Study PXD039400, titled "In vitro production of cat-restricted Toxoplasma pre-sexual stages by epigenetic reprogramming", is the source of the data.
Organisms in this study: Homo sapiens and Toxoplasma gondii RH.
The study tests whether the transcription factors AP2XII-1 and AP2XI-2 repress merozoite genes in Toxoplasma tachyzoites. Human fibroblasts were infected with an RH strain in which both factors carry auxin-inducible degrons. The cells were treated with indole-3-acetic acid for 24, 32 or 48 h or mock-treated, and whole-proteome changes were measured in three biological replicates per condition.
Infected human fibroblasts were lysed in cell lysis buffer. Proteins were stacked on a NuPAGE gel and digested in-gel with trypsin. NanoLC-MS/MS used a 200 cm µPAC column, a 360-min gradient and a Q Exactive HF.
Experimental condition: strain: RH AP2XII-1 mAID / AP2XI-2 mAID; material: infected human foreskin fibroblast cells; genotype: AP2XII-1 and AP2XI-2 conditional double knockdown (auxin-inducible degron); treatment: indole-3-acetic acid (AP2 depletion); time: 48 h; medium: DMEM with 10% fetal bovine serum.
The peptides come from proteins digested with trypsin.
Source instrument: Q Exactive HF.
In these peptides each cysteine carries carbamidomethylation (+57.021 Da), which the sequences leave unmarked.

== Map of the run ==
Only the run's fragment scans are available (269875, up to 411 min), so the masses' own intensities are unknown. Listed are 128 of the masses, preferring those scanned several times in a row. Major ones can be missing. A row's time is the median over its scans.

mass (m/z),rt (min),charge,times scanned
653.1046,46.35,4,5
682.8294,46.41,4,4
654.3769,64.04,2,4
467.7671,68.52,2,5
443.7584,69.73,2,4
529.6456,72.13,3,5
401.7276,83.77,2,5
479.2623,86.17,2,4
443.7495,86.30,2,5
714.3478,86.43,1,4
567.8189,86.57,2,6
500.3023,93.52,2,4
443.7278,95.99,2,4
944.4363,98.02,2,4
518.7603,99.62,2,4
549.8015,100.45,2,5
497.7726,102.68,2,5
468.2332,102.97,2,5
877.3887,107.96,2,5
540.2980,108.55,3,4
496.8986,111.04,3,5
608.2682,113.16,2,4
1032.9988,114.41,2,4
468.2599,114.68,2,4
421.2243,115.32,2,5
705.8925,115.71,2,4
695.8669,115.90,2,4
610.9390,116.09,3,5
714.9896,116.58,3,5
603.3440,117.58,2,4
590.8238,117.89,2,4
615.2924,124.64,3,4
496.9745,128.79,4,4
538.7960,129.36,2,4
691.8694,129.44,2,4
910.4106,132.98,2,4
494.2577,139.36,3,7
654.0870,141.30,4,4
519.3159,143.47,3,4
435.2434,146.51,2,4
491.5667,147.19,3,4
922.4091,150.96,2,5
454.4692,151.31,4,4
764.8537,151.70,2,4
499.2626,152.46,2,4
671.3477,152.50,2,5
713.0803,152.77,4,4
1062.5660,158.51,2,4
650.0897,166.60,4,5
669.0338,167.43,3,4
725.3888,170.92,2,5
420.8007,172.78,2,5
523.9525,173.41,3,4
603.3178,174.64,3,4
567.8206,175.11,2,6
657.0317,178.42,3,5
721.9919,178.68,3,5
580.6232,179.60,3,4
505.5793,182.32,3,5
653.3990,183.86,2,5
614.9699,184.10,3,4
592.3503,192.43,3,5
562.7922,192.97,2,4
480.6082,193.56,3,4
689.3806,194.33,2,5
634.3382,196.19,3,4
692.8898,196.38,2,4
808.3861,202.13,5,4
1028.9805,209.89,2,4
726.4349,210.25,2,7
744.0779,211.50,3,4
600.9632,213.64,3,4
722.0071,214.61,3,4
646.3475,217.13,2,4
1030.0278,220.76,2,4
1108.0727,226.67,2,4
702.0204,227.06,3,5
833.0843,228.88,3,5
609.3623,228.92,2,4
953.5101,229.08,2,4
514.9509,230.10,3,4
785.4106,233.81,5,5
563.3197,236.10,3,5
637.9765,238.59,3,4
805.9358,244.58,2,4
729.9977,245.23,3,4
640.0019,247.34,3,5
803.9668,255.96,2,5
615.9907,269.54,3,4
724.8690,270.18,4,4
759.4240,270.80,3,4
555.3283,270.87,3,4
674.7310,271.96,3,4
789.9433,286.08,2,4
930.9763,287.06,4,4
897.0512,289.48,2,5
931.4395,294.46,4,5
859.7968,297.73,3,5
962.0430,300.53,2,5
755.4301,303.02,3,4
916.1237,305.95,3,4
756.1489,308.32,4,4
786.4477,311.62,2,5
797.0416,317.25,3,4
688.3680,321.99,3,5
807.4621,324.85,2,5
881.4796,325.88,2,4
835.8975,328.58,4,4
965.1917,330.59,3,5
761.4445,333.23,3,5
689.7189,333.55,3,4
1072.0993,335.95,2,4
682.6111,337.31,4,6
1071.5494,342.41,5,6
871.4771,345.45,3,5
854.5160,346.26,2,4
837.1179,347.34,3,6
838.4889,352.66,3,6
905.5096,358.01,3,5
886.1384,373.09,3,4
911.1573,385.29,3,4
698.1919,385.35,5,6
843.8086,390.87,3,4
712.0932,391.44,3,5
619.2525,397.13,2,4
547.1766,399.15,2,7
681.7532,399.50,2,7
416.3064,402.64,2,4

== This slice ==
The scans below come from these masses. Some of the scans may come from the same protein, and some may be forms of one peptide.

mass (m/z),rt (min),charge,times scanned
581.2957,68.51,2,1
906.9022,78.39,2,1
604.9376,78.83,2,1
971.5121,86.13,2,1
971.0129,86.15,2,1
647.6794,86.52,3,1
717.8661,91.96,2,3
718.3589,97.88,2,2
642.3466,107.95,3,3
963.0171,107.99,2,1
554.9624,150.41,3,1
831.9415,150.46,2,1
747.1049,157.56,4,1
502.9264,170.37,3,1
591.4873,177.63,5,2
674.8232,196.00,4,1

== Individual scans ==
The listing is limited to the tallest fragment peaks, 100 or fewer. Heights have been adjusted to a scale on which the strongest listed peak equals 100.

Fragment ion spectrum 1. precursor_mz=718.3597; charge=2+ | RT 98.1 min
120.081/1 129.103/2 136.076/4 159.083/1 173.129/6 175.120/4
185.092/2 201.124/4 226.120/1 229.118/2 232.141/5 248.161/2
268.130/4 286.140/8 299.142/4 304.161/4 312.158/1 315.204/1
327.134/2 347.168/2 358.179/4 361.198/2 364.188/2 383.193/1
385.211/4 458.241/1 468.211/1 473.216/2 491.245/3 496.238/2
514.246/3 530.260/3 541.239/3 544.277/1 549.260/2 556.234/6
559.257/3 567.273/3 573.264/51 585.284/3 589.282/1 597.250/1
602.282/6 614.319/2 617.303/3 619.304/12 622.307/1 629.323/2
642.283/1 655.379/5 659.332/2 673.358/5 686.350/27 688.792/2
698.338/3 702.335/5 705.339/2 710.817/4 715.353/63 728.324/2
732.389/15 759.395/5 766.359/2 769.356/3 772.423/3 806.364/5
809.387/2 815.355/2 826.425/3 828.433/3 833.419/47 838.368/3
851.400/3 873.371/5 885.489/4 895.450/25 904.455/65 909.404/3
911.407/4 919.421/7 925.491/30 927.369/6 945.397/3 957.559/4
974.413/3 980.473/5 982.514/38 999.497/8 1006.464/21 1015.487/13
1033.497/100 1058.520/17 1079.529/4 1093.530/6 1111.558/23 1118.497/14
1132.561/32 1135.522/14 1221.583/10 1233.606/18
What each peak is: y9+ 1033.497, y8+ 904.455, y5+ 573.264, y7+ 833.419, y10+ 1132.561, y6+ 686.350, y11+ 1233.606, y9-H2O+ 1015.487, b3-H2O+ 286.140, internal-TV-CO 173.129, y5-NH3+ 556.234, y2+ 232.141, internal-TV 201.124, y1+ 175.120, b4-H2O+ 385.211, b5-H2O+ 514.246, b6-H2O+ 585.284, y11++ 617.303, y3+ 347.168, internal-VE 229.118, b2-H2O+ 185.092, imm(F) 120.081
Proposed peptides:
1. TTTVEAFIPEN[Deamidated]GR, 98%
Protein: proline--tRNA ligase (TGVEG_219850, A0A125YZ49, Toxoplasma gondii)

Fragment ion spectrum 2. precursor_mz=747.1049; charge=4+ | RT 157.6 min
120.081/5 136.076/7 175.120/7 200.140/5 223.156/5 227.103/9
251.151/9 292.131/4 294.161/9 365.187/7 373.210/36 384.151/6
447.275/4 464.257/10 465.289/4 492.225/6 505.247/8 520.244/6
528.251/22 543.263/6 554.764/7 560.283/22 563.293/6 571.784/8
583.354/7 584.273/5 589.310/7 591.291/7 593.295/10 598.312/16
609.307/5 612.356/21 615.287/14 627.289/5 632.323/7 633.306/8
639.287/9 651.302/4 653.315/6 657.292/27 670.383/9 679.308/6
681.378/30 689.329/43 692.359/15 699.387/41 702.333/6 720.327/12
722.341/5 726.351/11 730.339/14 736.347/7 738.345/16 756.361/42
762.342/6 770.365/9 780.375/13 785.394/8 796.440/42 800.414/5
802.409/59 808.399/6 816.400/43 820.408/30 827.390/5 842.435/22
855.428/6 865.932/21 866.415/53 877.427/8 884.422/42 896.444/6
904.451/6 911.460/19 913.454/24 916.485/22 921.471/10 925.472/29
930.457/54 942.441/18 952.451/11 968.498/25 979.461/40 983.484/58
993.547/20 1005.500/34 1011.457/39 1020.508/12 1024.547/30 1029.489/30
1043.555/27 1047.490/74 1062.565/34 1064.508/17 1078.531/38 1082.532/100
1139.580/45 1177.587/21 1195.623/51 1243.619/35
What each peak is: y16++ 930.457, y14++ 816.400, b9-H2O+ 1011.457, y3+ 373.210, y11+ 1243.619, y9+ 1005.500, b9+ 1029.489, y8+ 842.435, y15++ 865.932, b8+ 942.441, b6+ 738.345, b16+++ 615.287, b6-H2O+ 720.327, y6+ 670.383, y10++ 571.784, y5+ 583.354, b10-H2O++ 554.764, b5-H2O+ 591.291, imm(Y) 136.076, b4-H2O+ 492.225, imm(F) 120.081, b5+ 609.307, internal-GFS 292.131
Proposed peptides:
1. EKDHVEGFSPEVAW[Dioxidation]VTHYGDSPLPEK, 85%
Protein: proline--tRNA ligase (TGVEG_219850, A0A125YZ49, Toxoplasma gondii)

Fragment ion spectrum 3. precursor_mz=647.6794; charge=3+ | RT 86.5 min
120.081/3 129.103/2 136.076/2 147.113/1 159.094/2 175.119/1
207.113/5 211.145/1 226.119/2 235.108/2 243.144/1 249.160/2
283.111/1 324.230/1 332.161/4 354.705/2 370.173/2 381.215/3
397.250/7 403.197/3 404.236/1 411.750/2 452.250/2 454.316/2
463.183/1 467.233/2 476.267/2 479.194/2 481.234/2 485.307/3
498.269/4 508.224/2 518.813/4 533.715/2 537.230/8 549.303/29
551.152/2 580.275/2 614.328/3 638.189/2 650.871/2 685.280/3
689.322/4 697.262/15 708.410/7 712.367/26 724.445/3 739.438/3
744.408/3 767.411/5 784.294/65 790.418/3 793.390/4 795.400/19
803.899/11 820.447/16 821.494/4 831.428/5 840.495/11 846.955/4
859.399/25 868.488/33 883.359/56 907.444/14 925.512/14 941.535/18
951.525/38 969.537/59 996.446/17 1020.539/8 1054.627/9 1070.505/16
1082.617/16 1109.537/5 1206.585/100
What each peak is: b9+ 969.537, b9-H2O+ 951.525, b8+ 868.488, y5+ 549.303, y6+ 712.367, y7+ 859.399, y7-CH4SO+ 795.400, a9+ 941.535, b10+ 1082.617, a8+ 840.495, a10+ 1054.627, internal-YPA 332.161, y3+ 381.215, internal-PAYA 403.197, b4+ 454.316, internal-M[Oxidation]YPA 479.194, imm(Y) 136.076, b9-H2O++ 476.267, y1-H2O+ 129.103, y4+ 452.250, y1+ 147.113
Proposed peptides:
1. IAIRPTSETIM[Oxidation]YPAYAK, 99%
Protein: proline--tRNA ligase (TGVEG_219850, A0A125YZ49, Toxoplasma gondii)

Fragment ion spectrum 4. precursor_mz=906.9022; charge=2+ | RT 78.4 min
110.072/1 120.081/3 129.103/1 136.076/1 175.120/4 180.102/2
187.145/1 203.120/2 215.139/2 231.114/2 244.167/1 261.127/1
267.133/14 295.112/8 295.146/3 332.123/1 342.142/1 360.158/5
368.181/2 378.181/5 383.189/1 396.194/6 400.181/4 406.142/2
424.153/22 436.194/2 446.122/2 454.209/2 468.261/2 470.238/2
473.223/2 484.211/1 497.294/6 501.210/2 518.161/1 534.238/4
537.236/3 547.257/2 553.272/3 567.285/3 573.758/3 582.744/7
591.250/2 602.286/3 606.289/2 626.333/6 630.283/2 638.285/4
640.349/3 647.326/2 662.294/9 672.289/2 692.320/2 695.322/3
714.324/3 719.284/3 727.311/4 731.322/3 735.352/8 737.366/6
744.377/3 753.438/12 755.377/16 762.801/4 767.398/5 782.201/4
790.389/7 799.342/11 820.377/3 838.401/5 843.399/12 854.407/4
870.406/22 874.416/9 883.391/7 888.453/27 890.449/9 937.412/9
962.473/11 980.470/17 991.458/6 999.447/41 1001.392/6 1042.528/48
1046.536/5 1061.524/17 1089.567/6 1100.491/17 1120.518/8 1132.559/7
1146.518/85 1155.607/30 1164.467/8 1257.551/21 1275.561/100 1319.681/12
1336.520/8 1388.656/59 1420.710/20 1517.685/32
What each peak is: y10+ 1275.561, y9+ 1146.518, y11+ 1388.656, y8+ 999.447, y12+ 1517.685, y7+ 870.406, b3+ 424.153, y10-H2O+ 1257.551, y6+ 755.377, b2+ 295.112, y6-H2O+ 737.366, y4+ 497.294, y5+ 626.333, b3-CH4SO+ 360.158, y10++ 638.285, y1+ 175.120, b4+ 537.236, imm(F) 120.081, y9++ 573.758, b2-CH4SO+ 231.114, b3-H2O+ 406.142, imm(H) 110.072
Proposed peptides:
1. M[Oxidation]FEIEFEDEEGHKR via the M+1 peak, 99%
Protein: proline--tRNA ligase (TGVEG_219850, A0A125YZ49, Toxoplasma gondii)

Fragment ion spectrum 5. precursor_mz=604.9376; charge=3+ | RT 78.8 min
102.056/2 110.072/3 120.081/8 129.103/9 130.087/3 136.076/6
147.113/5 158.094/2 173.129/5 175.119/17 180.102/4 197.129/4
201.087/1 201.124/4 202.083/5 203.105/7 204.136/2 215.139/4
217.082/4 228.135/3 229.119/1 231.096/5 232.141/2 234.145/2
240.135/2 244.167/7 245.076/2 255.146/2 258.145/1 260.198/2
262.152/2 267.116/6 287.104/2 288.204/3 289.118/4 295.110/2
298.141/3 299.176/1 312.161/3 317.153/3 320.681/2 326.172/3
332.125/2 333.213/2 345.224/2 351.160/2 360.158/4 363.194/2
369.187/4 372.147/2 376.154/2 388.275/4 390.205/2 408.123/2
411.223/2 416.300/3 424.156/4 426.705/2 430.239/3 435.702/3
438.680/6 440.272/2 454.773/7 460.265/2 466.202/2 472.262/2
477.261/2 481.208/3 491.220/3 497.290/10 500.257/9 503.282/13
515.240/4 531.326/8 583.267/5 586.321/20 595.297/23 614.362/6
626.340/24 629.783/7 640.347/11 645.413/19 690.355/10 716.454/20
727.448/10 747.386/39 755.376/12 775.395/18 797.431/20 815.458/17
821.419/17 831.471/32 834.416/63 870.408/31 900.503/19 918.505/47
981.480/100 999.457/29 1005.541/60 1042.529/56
What each peak is: y7+ 870.408, y8+ 999.457, y5+ 626.340, y1+ 175.119, y6+ 755.376, y4+ 497.290, imm(F) 120.081, a2+ 267.116, prec-CH4SO+++ 583.267, b3+ 424.156, b3-CH4SO+ 360.158, y6-H2O++ 369.187, y8-H2O++ 491.220, y7++ 435.702, imm(H) 110.072, y3+ 440.272, b2+ 295.110, y7-H2O++ 426.705, y1-NH3+ 158.094, imm(E) 102.056
Proposed peptides:
1. M[Oxidation]FEIEFEDEEGHKR via the M+1 peak, 99%
Protein: proline--tRNA ligase (TGVEG_219850, A0A125YZ49, Toxoplasma gondii)

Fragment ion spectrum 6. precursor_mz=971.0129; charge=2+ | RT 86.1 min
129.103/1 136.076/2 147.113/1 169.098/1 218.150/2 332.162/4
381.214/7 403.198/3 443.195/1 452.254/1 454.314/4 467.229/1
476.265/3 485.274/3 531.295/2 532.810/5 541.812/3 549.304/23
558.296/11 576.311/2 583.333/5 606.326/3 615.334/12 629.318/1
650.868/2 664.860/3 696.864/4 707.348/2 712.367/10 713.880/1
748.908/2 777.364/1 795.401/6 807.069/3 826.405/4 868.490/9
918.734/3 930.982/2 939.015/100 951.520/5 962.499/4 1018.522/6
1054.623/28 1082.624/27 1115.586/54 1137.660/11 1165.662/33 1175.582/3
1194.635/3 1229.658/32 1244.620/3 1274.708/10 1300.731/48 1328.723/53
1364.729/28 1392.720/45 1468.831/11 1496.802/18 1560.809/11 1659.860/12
The same neutral mass as scan 3, at another charge and at about the same time. Shared peaks include scan 3's b4+, b8+, b10+, y1+, y3+, y4+, y5+ and y6+.
What each peak is: prec-CH4SO++ 939.015, b12-CH4SO+ 1328.723, b12+ 1392.720, b11-CH4SO+ 1165.662, b11+ 1229.658, a12+ 1364.729, a10+ 1054.623, b10+ 1082.624, y5+ 549.304, b11++ 615.334, b14+ 1560.809, y6+ 712.367, b8+ 868.490, y3+ 381.214, y7-CH4SO+ 795.401, b9-H2O+ 951.520, b10-H2O++ 532.810, b4+ 454.314, internal-YPA 332.162, prec-NH3++ 962.499, b12++ 696.864, b9++ 485.274, internal-PAYA 403.198, b10++ 541.812, b9-H2O++ 476.265, b11-H2O++ 606.326, y2+ 218.150, imm(Y) 136.076, y4+ 452.254, y1+ 147.113, y1-H2O+ 129.103, internal-PTSETI 629.318
Proposed peptides:
1. IAIRPTSETIM[Oxidation]YPAYAK, 99%
Protein: proline--tRNA ligase (TGVEG_219850, A0A125YZ49, Toxoplasma gondii)

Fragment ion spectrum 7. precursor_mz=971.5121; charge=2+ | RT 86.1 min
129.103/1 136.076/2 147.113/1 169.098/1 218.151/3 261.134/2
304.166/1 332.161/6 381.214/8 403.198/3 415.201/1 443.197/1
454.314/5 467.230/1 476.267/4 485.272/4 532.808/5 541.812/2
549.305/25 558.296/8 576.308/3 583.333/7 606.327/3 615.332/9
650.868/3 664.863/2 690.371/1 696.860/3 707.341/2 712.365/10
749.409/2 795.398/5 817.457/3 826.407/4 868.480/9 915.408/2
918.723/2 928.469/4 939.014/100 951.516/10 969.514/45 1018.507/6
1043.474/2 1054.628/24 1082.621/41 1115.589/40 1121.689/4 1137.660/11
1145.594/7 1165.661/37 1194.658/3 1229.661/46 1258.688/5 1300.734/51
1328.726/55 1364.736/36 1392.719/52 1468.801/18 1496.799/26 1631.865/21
What each peak is: prec-CH4SO++ 939.014, b12-CH4SO+ 1328.726, b12+ 1392.719, b11+ 1229.661, b10+ 1082.621, b11-CH4SO+ 1165.661, y5+ 549.305, a10+ 1054.628, b9-H2O+ 951.516, y6+ 712.365, b8+ 868.480, b11++ 615.332, y3+ 381.214, internal-YPA 332.161, b10-H2O++ 532.808, b4+ 454.314, b9-H2O++ 476.267, b9++ 485.272, b12++ 696.860, internal-PAYA 403.198, y2+ 218.151, b11-H2O++ 606.327, imm(Y) 136.076, b10++ 541.812, y1+ 147.113, y1-H2O+ 129.103
Proposed peptides:
1. IAIRPTSETIM[Oxidation]YPAYAK via the M+1 peak, 99%
Protein: proline--tRNA ligase (TGVEG_219850, A0A125YZ49, Toxoplasma gondii)

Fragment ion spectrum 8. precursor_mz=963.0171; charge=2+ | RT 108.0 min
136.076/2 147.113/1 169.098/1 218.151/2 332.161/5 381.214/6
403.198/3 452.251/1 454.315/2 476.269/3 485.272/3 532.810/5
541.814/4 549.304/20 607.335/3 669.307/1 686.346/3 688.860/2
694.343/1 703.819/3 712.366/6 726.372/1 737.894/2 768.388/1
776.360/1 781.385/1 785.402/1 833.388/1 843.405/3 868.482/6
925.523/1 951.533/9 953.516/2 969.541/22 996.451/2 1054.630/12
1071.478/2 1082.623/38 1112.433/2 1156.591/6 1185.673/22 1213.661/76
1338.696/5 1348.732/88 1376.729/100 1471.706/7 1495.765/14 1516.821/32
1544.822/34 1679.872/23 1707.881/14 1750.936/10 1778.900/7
Relative to scan 6, the neutral mass is about 15.99 Da lighter. Recurring here: that scan's b10+, b10++, y1+, y2+, y3+, y4+, y5+ and y6+. Moved by the same mass, divided by the ion's charge: scan 6's b11+ to 1213.661, b11++ to 607.335, b12+ to 1376.729, b12++ to 688.860, b14+ to 1544.822.
What each peak is: b12+ 1376.729, a12+ 1348.732, b11+ 1213.661, b10+ 1082.623, b14+ 1544.822, a14+ 1516.821, a11+ 1185.673, b9+ 969.541, y5+ 549.304, b15+ 1707.881, a10+ 1054.630, b9-H2O+ 951.533, y13+ 1471.706, b16+ 1778.900, b8+ 868.482, y6+ 712.366, y3+ 381.214, b10-H2O++ 532.810, internal-YPA 332.161, b10++ 541.814, b9-H2O++ 476.269, y7+ 843.405, internal-PAYA 403.198, b9++ 485.272, b11++ 607.335, b4+ 454.315, b12++ 688.860, y2+ 218.151, imm(Y) 136.076, internal-PA 169.098, y4+ 452.251, y1+ 147.113
Proposed peptides:
1. IAIRPTSETIMYPAYAK, 99%
Protein: proline--tRNA ligase (TGVEG_219850, A0A125YZ49, Toxoplasma gondii)

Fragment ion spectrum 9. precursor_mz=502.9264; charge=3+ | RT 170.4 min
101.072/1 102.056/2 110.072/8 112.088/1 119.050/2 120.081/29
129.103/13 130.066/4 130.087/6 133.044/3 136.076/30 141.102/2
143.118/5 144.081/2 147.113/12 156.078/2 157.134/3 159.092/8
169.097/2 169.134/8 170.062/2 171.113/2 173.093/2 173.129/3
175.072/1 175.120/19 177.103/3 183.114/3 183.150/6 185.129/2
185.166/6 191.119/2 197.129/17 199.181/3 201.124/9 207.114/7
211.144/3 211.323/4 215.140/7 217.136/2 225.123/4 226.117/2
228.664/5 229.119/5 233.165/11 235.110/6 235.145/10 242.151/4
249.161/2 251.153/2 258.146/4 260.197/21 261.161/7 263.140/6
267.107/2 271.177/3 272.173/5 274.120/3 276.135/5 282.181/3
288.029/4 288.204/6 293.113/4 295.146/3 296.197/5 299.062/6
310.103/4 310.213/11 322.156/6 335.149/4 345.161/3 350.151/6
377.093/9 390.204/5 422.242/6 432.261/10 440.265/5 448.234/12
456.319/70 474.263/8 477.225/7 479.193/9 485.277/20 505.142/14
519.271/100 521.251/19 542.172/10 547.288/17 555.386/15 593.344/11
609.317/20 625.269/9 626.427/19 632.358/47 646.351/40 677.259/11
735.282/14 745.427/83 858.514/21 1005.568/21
What each peak is: y4+ 456.319, imm(Y) 136.076, y2+ 260.197, y6+ 626.427, y5+ 555.386, y1-H2O+ 129.103, y1+ 147.113, b3+ 479.193, imm(W) 159.092, b2+ 350.151, y1-NH3+ 130.087, a2+ 322.156, y4++ 228.664, imm(C(cam)) 133.044, imm(E) 102.056
Proposed peptides:
1. WYEECLAVPVIK, 99%
Protein: proline--tRNA ligase (TGVEG_219850, A0A125YZ49, Toxoplasma gondii)

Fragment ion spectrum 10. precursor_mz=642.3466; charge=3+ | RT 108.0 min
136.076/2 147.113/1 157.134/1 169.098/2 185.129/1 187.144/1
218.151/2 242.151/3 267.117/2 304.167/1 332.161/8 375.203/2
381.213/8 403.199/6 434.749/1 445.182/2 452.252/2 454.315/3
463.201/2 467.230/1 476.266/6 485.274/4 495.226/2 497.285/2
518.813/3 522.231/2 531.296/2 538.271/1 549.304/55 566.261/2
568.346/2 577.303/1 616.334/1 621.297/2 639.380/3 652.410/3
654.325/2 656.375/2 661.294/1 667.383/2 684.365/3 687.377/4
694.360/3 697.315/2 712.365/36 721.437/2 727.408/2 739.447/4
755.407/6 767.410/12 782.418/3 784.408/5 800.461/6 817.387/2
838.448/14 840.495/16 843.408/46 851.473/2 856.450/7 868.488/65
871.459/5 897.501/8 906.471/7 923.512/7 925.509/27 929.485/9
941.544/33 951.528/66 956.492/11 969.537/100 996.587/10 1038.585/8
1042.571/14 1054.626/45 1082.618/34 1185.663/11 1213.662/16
Same neutral mass as scan 8, at another charge and at about the same time. Recurring here: scan 8's b11+, y1+, y2+, y3+, y4+, y5+, y6+ and y7+.
What each peak is: b9+ 969.537, b9-H2O+ 951.528, b8+ 868.488, y5+ 549.304, y7+ 843.408, a10+ 1054.626, y6+ 712.365, b10+ 1082.618, a9+ 941.544, a8+ 840.495, b11+ 1213.662, y8+ 956.492, a11+ 1185.663, y3+ 381.213, internal-YPA 332.161, y16++ 906.471, internal-PAYA 403.199, b9-H2O++ 476.266, b9++ 485.274, b7+ 739.447, b4+ 454.315, b6+ 652.410, y4+ 452.252, imm(Y) 136.076, internal-YPAY 495.226, y2+ 218.151, internal-PA 169.098, b7-H2O+ 721.437, internal-MYPA 463.201, a2+ 157.134, y1+ 147.113, b2+ 185.129, b8++ 434.749
Proposed peptides:
1. IAIRPTSETIMYPAYAK, 99%
Protein: proline--tRNA ligase (TGVEG_219850, A0A125YZ49, Toxoplasma gondii)

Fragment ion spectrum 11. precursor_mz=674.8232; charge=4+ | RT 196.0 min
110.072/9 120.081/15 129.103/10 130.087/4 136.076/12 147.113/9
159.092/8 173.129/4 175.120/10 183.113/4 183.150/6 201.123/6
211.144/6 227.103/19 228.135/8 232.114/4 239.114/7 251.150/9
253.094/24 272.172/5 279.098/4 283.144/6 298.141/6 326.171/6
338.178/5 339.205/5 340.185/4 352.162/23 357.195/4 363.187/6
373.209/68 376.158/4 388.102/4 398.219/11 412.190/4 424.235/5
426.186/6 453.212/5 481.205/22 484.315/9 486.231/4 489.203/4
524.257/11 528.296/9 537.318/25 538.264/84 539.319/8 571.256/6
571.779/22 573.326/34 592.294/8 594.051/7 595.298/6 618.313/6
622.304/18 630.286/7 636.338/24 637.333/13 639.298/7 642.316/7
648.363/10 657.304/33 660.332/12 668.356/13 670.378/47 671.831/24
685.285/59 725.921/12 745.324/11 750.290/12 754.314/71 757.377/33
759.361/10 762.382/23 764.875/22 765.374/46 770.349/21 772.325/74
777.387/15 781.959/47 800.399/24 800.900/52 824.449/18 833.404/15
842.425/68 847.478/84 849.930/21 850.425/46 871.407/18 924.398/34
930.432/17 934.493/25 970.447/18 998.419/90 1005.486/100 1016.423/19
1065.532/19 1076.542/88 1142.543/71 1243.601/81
Against scan 2, this peptide measures about 289.13 Da lighter. Recurring here: scan 2's y3+, y6+, y8+, y9+, y10++ and y11+. Shifted by that mass, divided by the ion's charge: that scan's y14++ to 671.831 (y12++ here).
What each peak is: y9+ 1005.486, b9+ 998.419, y11+ 1243.601, b7+ 772.325, b7-H2O+ 754.314, y10+ 1142.543, y8+ 842.425, y3+ 373.209, b6+ 685.285, y6+ 670.378, a6+ 657.304, b2+ 253.094, y12++ 671.831, y14++ 800.399, b3+ 352.162, y13++ 764.875, y10++ 571.779, b4+ 481.205, y15++ 849.930, internal-PE 227.103, y11++ 622.304, imm(F) 120.081, imm(Y) 136.076, y1-H2O+ 129.103, y1+ 147.113, imm(H) 110.072, imm(W) 159.092, y17+++ 642.316, internal-TH 239.114, internal-PL-CO 183.150, b8-H2O++ 426.186, internal-VT 201.123, internal-PL 211.144, internal-PEV 326.171, a4+ 453.212, y1-NH3+ 130.087, internal-VT-CO 173.129, internal-EVAW 486.231, internal-VAW 357.195, internal-LPE 340.185, internal-VT-H2O 183.113
Proposed peptides:
1. DHVEGFSPEVAWVTHYGDSPLPEK, 98%
Protein: proline--tRNA ligase (TGVEG_219850, A0A125YZ49, Toxoplasma gondii)

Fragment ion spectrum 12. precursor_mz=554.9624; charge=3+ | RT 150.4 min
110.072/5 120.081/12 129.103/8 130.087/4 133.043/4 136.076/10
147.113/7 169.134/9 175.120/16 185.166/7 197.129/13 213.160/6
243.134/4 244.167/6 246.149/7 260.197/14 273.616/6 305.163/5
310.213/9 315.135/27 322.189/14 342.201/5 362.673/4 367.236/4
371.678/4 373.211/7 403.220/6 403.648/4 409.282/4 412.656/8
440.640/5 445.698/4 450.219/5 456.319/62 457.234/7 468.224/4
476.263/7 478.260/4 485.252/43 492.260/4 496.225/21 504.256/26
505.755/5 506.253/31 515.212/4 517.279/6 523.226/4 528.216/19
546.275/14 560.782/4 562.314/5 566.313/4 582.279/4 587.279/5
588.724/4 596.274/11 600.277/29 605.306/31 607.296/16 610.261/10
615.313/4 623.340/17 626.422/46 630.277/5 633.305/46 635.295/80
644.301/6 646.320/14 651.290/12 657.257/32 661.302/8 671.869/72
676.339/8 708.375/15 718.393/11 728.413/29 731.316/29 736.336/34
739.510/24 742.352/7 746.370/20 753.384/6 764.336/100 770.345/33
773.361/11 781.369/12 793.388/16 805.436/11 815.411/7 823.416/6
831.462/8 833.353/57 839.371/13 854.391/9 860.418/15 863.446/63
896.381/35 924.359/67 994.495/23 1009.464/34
Compared with scan 9, the neutral mass is about 156.11 Da heavier. Recurring here: scan 9's y1+, y2+, y4+ and y6+. Shifted by that mass: that scan's b2+ to 506.253 (b3+ here), b3+ to 635.295 (b4+ here).
What each peak is: b5+ 764.336, b4+ 635.295, b6+ 924.359, y4+ 456.319, y6+ 626.422, b3+ 506.253, y7+ 739.510, a4+ 607.296, y2+ 260.197, imm(Y) 136.076, internal-PVI 310.213, y1-H2O+ 129.103, y1+ 147.113, b10-NH3++ 644.301, internal-VPVI 409.282, internal-AVPV 367.236, y1-NH3+ 130.087, imm(C(cam)) 133.043, a3+ 478.260
Proposed peptides:
1. RWYEECLAVPVIK, 99%
Protein: proline--tRNA ligase (TGVEG_219850, A0A125YZ49, Toxoplasma gondii)

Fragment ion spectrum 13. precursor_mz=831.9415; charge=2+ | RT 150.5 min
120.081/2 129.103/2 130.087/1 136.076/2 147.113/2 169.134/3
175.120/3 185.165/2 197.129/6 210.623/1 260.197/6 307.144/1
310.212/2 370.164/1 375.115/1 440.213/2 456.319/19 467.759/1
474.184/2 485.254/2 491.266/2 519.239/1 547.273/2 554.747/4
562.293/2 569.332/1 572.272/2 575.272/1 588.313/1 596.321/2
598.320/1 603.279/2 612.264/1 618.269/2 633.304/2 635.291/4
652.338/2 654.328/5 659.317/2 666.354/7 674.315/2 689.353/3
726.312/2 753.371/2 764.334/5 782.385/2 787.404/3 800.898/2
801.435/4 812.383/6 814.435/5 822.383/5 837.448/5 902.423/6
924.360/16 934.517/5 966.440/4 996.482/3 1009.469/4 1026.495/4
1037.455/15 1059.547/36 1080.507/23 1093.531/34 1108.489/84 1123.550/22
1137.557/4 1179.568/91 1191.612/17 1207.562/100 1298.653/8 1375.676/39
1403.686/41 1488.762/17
The same neutral mass as scan 12, at another charge and at about the same time. Recurring here: scan 12's b4+, b5+, b6+, y1+, y2+ and y4+.
What each peak is: b9+ 1207.562, a9+ 1179.568, b8+ 1108.489, b11+ 1403.686, a11+ 1375.676, y4+ 456.319, y12-H2O+ 1488.762, b6+ 924.360, b7+ 1037.455, y2+ 260.197, internal-VP 197.129, b5+ 764.334, b8++ 554.747, b4+ 635.291, internal-VP-CO 169.134, internal-PVI 310.212, y1-H2O+ 129.103, y1+ 147.113, imm(Y) 136.076, y11-NH3++ 652.338, b4-NH3+ 618.269, b7++ 519.239, y1-NH3+ 130.087
Proposed peptides:
1. RWYEECLAVPVIK, 99%
Protein: proline--tRNA ligase (TGVEG_219850, A0A125YZ49, Toxoplasma gondii)

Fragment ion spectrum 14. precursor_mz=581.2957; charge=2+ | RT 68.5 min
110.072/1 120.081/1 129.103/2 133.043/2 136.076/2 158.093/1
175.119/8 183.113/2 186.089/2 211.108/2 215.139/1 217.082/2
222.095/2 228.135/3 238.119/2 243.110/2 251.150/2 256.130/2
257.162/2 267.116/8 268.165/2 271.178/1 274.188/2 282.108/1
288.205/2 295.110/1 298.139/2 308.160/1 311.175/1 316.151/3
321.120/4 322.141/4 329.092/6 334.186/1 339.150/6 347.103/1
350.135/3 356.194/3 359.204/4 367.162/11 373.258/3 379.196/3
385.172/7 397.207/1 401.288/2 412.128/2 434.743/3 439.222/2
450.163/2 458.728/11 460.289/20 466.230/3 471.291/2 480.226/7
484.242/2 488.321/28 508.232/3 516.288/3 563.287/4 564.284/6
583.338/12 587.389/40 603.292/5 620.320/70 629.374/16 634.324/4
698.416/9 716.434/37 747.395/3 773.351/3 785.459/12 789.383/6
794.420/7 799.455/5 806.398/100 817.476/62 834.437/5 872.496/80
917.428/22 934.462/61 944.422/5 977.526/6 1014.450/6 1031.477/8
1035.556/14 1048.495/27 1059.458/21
What each peak is: y6+ 806.398, y5+ 620.320, y7+ 934.462, y8+ 1048.495, y7-NH3+ 917.428, y4+ 460.289, y7-H2O++ 458.728, y8-NH3+ 1031.477, y1+ 175.119, y5-NH3+ 603.292, b2+ 228.135, b3+ 356.194, y3+ 373.258, y2+ 274.188, b2-NH3+ 211.108, internal-NQ 243.110, imm(C(cam)) 133.043, y2-NH3+ 257.162, y1-NH3+ 158.093
Proposed peptides:
1. LNQWCSVVR, 99%
Protein: proline--tRNA ligase (TGVEG_219850, A0A125YZ49, Toxoplasma gondii)

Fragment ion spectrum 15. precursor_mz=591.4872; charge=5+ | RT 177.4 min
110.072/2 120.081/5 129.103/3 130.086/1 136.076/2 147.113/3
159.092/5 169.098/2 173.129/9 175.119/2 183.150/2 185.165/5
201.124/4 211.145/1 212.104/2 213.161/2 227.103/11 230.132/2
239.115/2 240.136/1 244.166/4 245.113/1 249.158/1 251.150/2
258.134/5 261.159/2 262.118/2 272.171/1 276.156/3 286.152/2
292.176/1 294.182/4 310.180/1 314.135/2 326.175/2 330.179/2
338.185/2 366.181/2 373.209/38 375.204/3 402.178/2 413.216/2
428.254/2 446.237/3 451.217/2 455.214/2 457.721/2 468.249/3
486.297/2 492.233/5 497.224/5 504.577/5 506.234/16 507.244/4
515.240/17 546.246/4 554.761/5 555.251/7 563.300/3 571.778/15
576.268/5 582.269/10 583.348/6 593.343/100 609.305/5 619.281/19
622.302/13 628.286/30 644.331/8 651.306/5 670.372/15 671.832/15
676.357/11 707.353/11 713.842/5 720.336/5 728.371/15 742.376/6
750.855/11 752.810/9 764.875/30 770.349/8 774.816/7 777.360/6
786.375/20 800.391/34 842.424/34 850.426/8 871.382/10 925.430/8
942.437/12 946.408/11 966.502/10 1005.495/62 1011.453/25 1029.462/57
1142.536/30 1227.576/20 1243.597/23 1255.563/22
Compared with scan 2, the neutral mass is about 31.99 Da lighter. Recurring here: that scan's b8+, y3+, y5+, y6+, y8+, y9+, y10++ and y11+. Shifted by that mass, divided by the ion's charge: scan 2's y14++ to 800.391.
What each peak is: y9+ 1005.495, b9+ 1029.462, y3+ 373.209, y8+ 842.424, y14++ 800.391, y13++ 764.875, b11++ 628.286, y10+ 1142.536, b9-H2O+ 1011.453, y11+ 1243.597, b11+ 1255.563, b11-H2O++ 619.281, b9++ 515.240, b9-H2O++ 506.234, y12++ 671.832, y6+ 670.372, y10++ 571.778, y11++ 622.302, b8+ 942.437, internal-PE 227.103, internal-VT-CO 173.129, b10-NH3++ 555.251, y5+ 583.348, b7-H2O+ 777.360, b10-H2O++ 554.761, b6-H2O+ 720.336, imm(F) 120.081, b5+ 609.305, imm(W) 159.092, internal-VT 201.124, y1+ 147.113, y2+ 276.156, y1-H2O+ 129.103, imm(Y) 136.076, y4+ 486.297, internal-TH 239.115, internal-THY 402.178, internal-SPE 314.135, internal-VTH 338.185, internal-PEV 326.175, internal-HVE 366.181, internal-PL-CO 183.150, imm(H) 110.072, b2-H2O+ 240.136, y5++ 292.176, internal-PL 211.145, y1-NH3+ 130.086
Proposed peptides:
1. EKDHVEGFSPEVAWVTHYGDSPLPEK, 99%
Protein: proline--tRNA ligase (TGVEG_219850, A0A125YZ49, Toxoplasma gondii)

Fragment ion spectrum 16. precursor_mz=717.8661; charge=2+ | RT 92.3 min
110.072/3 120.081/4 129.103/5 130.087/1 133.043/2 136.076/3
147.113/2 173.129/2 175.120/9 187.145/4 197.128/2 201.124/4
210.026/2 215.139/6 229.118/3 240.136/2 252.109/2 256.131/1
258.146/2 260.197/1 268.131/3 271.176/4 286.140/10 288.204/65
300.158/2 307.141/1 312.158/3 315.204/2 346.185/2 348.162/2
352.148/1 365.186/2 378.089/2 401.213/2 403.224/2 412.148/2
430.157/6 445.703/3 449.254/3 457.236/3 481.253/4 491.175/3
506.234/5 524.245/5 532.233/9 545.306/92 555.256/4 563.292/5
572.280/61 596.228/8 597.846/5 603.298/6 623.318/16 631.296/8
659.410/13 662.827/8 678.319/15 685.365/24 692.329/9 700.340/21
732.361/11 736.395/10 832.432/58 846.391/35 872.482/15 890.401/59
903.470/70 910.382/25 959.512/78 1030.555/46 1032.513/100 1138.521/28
Compared with scan 1, the neutral mass is about 0.99 Da lighter. Shared peaks include that scan's y1+. Shifted by that mass: scan 1's y3+ to 346.185, y5+ to 572.280, y6+ to 685.365, y7+ to 832.432, y8+ to 903.470.
What each peak is: y9+ 1032.513, y8+ 903.470, y5+ 572.280, y7+ 832.432, y6+ 685.365, b7-H2O+ 732.361, b3-H2O+ 286.140, y1+ 175.120, b6+ 603.298, y5-NH3+ 555.256, imm(F) 120.081, b4+ 403.224, internal-VEA 300.158, y3+ 346.185
Proposed peptides:
1. TTTVEAFIPENGR, 99%
Protein: proline--tRNA ligase (TGVEG_219850, A0A125YZ49, Toxoplasma gondii)

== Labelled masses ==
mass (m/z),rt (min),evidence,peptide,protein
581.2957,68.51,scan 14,LNQWCSVVR,proline--tRNA ligase (A0A125YZ49)
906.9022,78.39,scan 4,M[Oxidation]FEIEFEDEEGHKR via the M+1 peak,proline--tRNA ligase (A0A125YZ49)
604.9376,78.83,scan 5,M[Oxidation]FEIEFEDEEGHKR via the M+1 peak,proline--tRNA ligase (A0A125YZ49)
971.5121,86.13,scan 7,IAIRPTSETIM[Oxidation]YPAYAK via the M+1 peak,proline--tRNA ligase (A0A125YZ49)
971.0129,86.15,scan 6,IAIRPTSETIM[Oxidation]YPAYAK,proline--tRNA ligase (A0A125YZ49)
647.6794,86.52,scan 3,IAIRPTSETIM[Oxidation]YPAYAK,proline--tRNA ligase (A0A125YZ49)
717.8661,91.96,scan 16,TTTVEAFIPENGR,proline--tRNA ligase (A0A125YZ49)
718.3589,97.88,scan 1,TTTVEAFIPEN[Deamidated]GR,proline--tRNA ligase (A0A125YZ49)
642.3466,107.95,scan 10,IAIRPTSETIMYPAYAK,proline--tRNA ligase (A0A125YZ49)
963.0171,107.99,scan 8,IAIRPTSETIMYPAYAK,proline--tRNA ligase (A0A125YZ49)
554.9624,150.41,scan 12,RWYEECLAVPVIK,proline--tRNA ligase (A0A125YZ49)
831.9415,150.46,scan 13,RWYEECLAVPVIK,proline--tRNA ligase (A0A125YZ49)
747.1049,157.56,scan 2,EKDHVEGFSPEVAW[Dioxidation]VTHYGDSPLPEK,proline--tRNA ligase (A0A125YZ49)
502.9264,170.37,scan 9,WYEECLAVPVIK,proline--tRNA ligase (A0A125YZ49)
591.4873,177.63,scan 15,EKDHVEGFSPEVAWVTHYGDSPLPEK,proline--tRNA ligase (A0A125YZ49)
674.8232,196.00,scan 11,DHVEGFSPEVAWVTHYGDSPLPEK,proline--tRNA ligase (A0A125YZ49)

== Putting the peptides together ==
- Scans 1, 2, 3, 4, 5, 6, 7, 8, 9, 10, 11, 12, 13, 14, 15 and 16: 8 peptides of proline--tRNA ligase (TGVEG_219850, A0A125YZ49, Toxoplasma gondii). These scans cover residues 408-450, 462-470, 513-525, 540-552 and 569-582 of its 830 residues.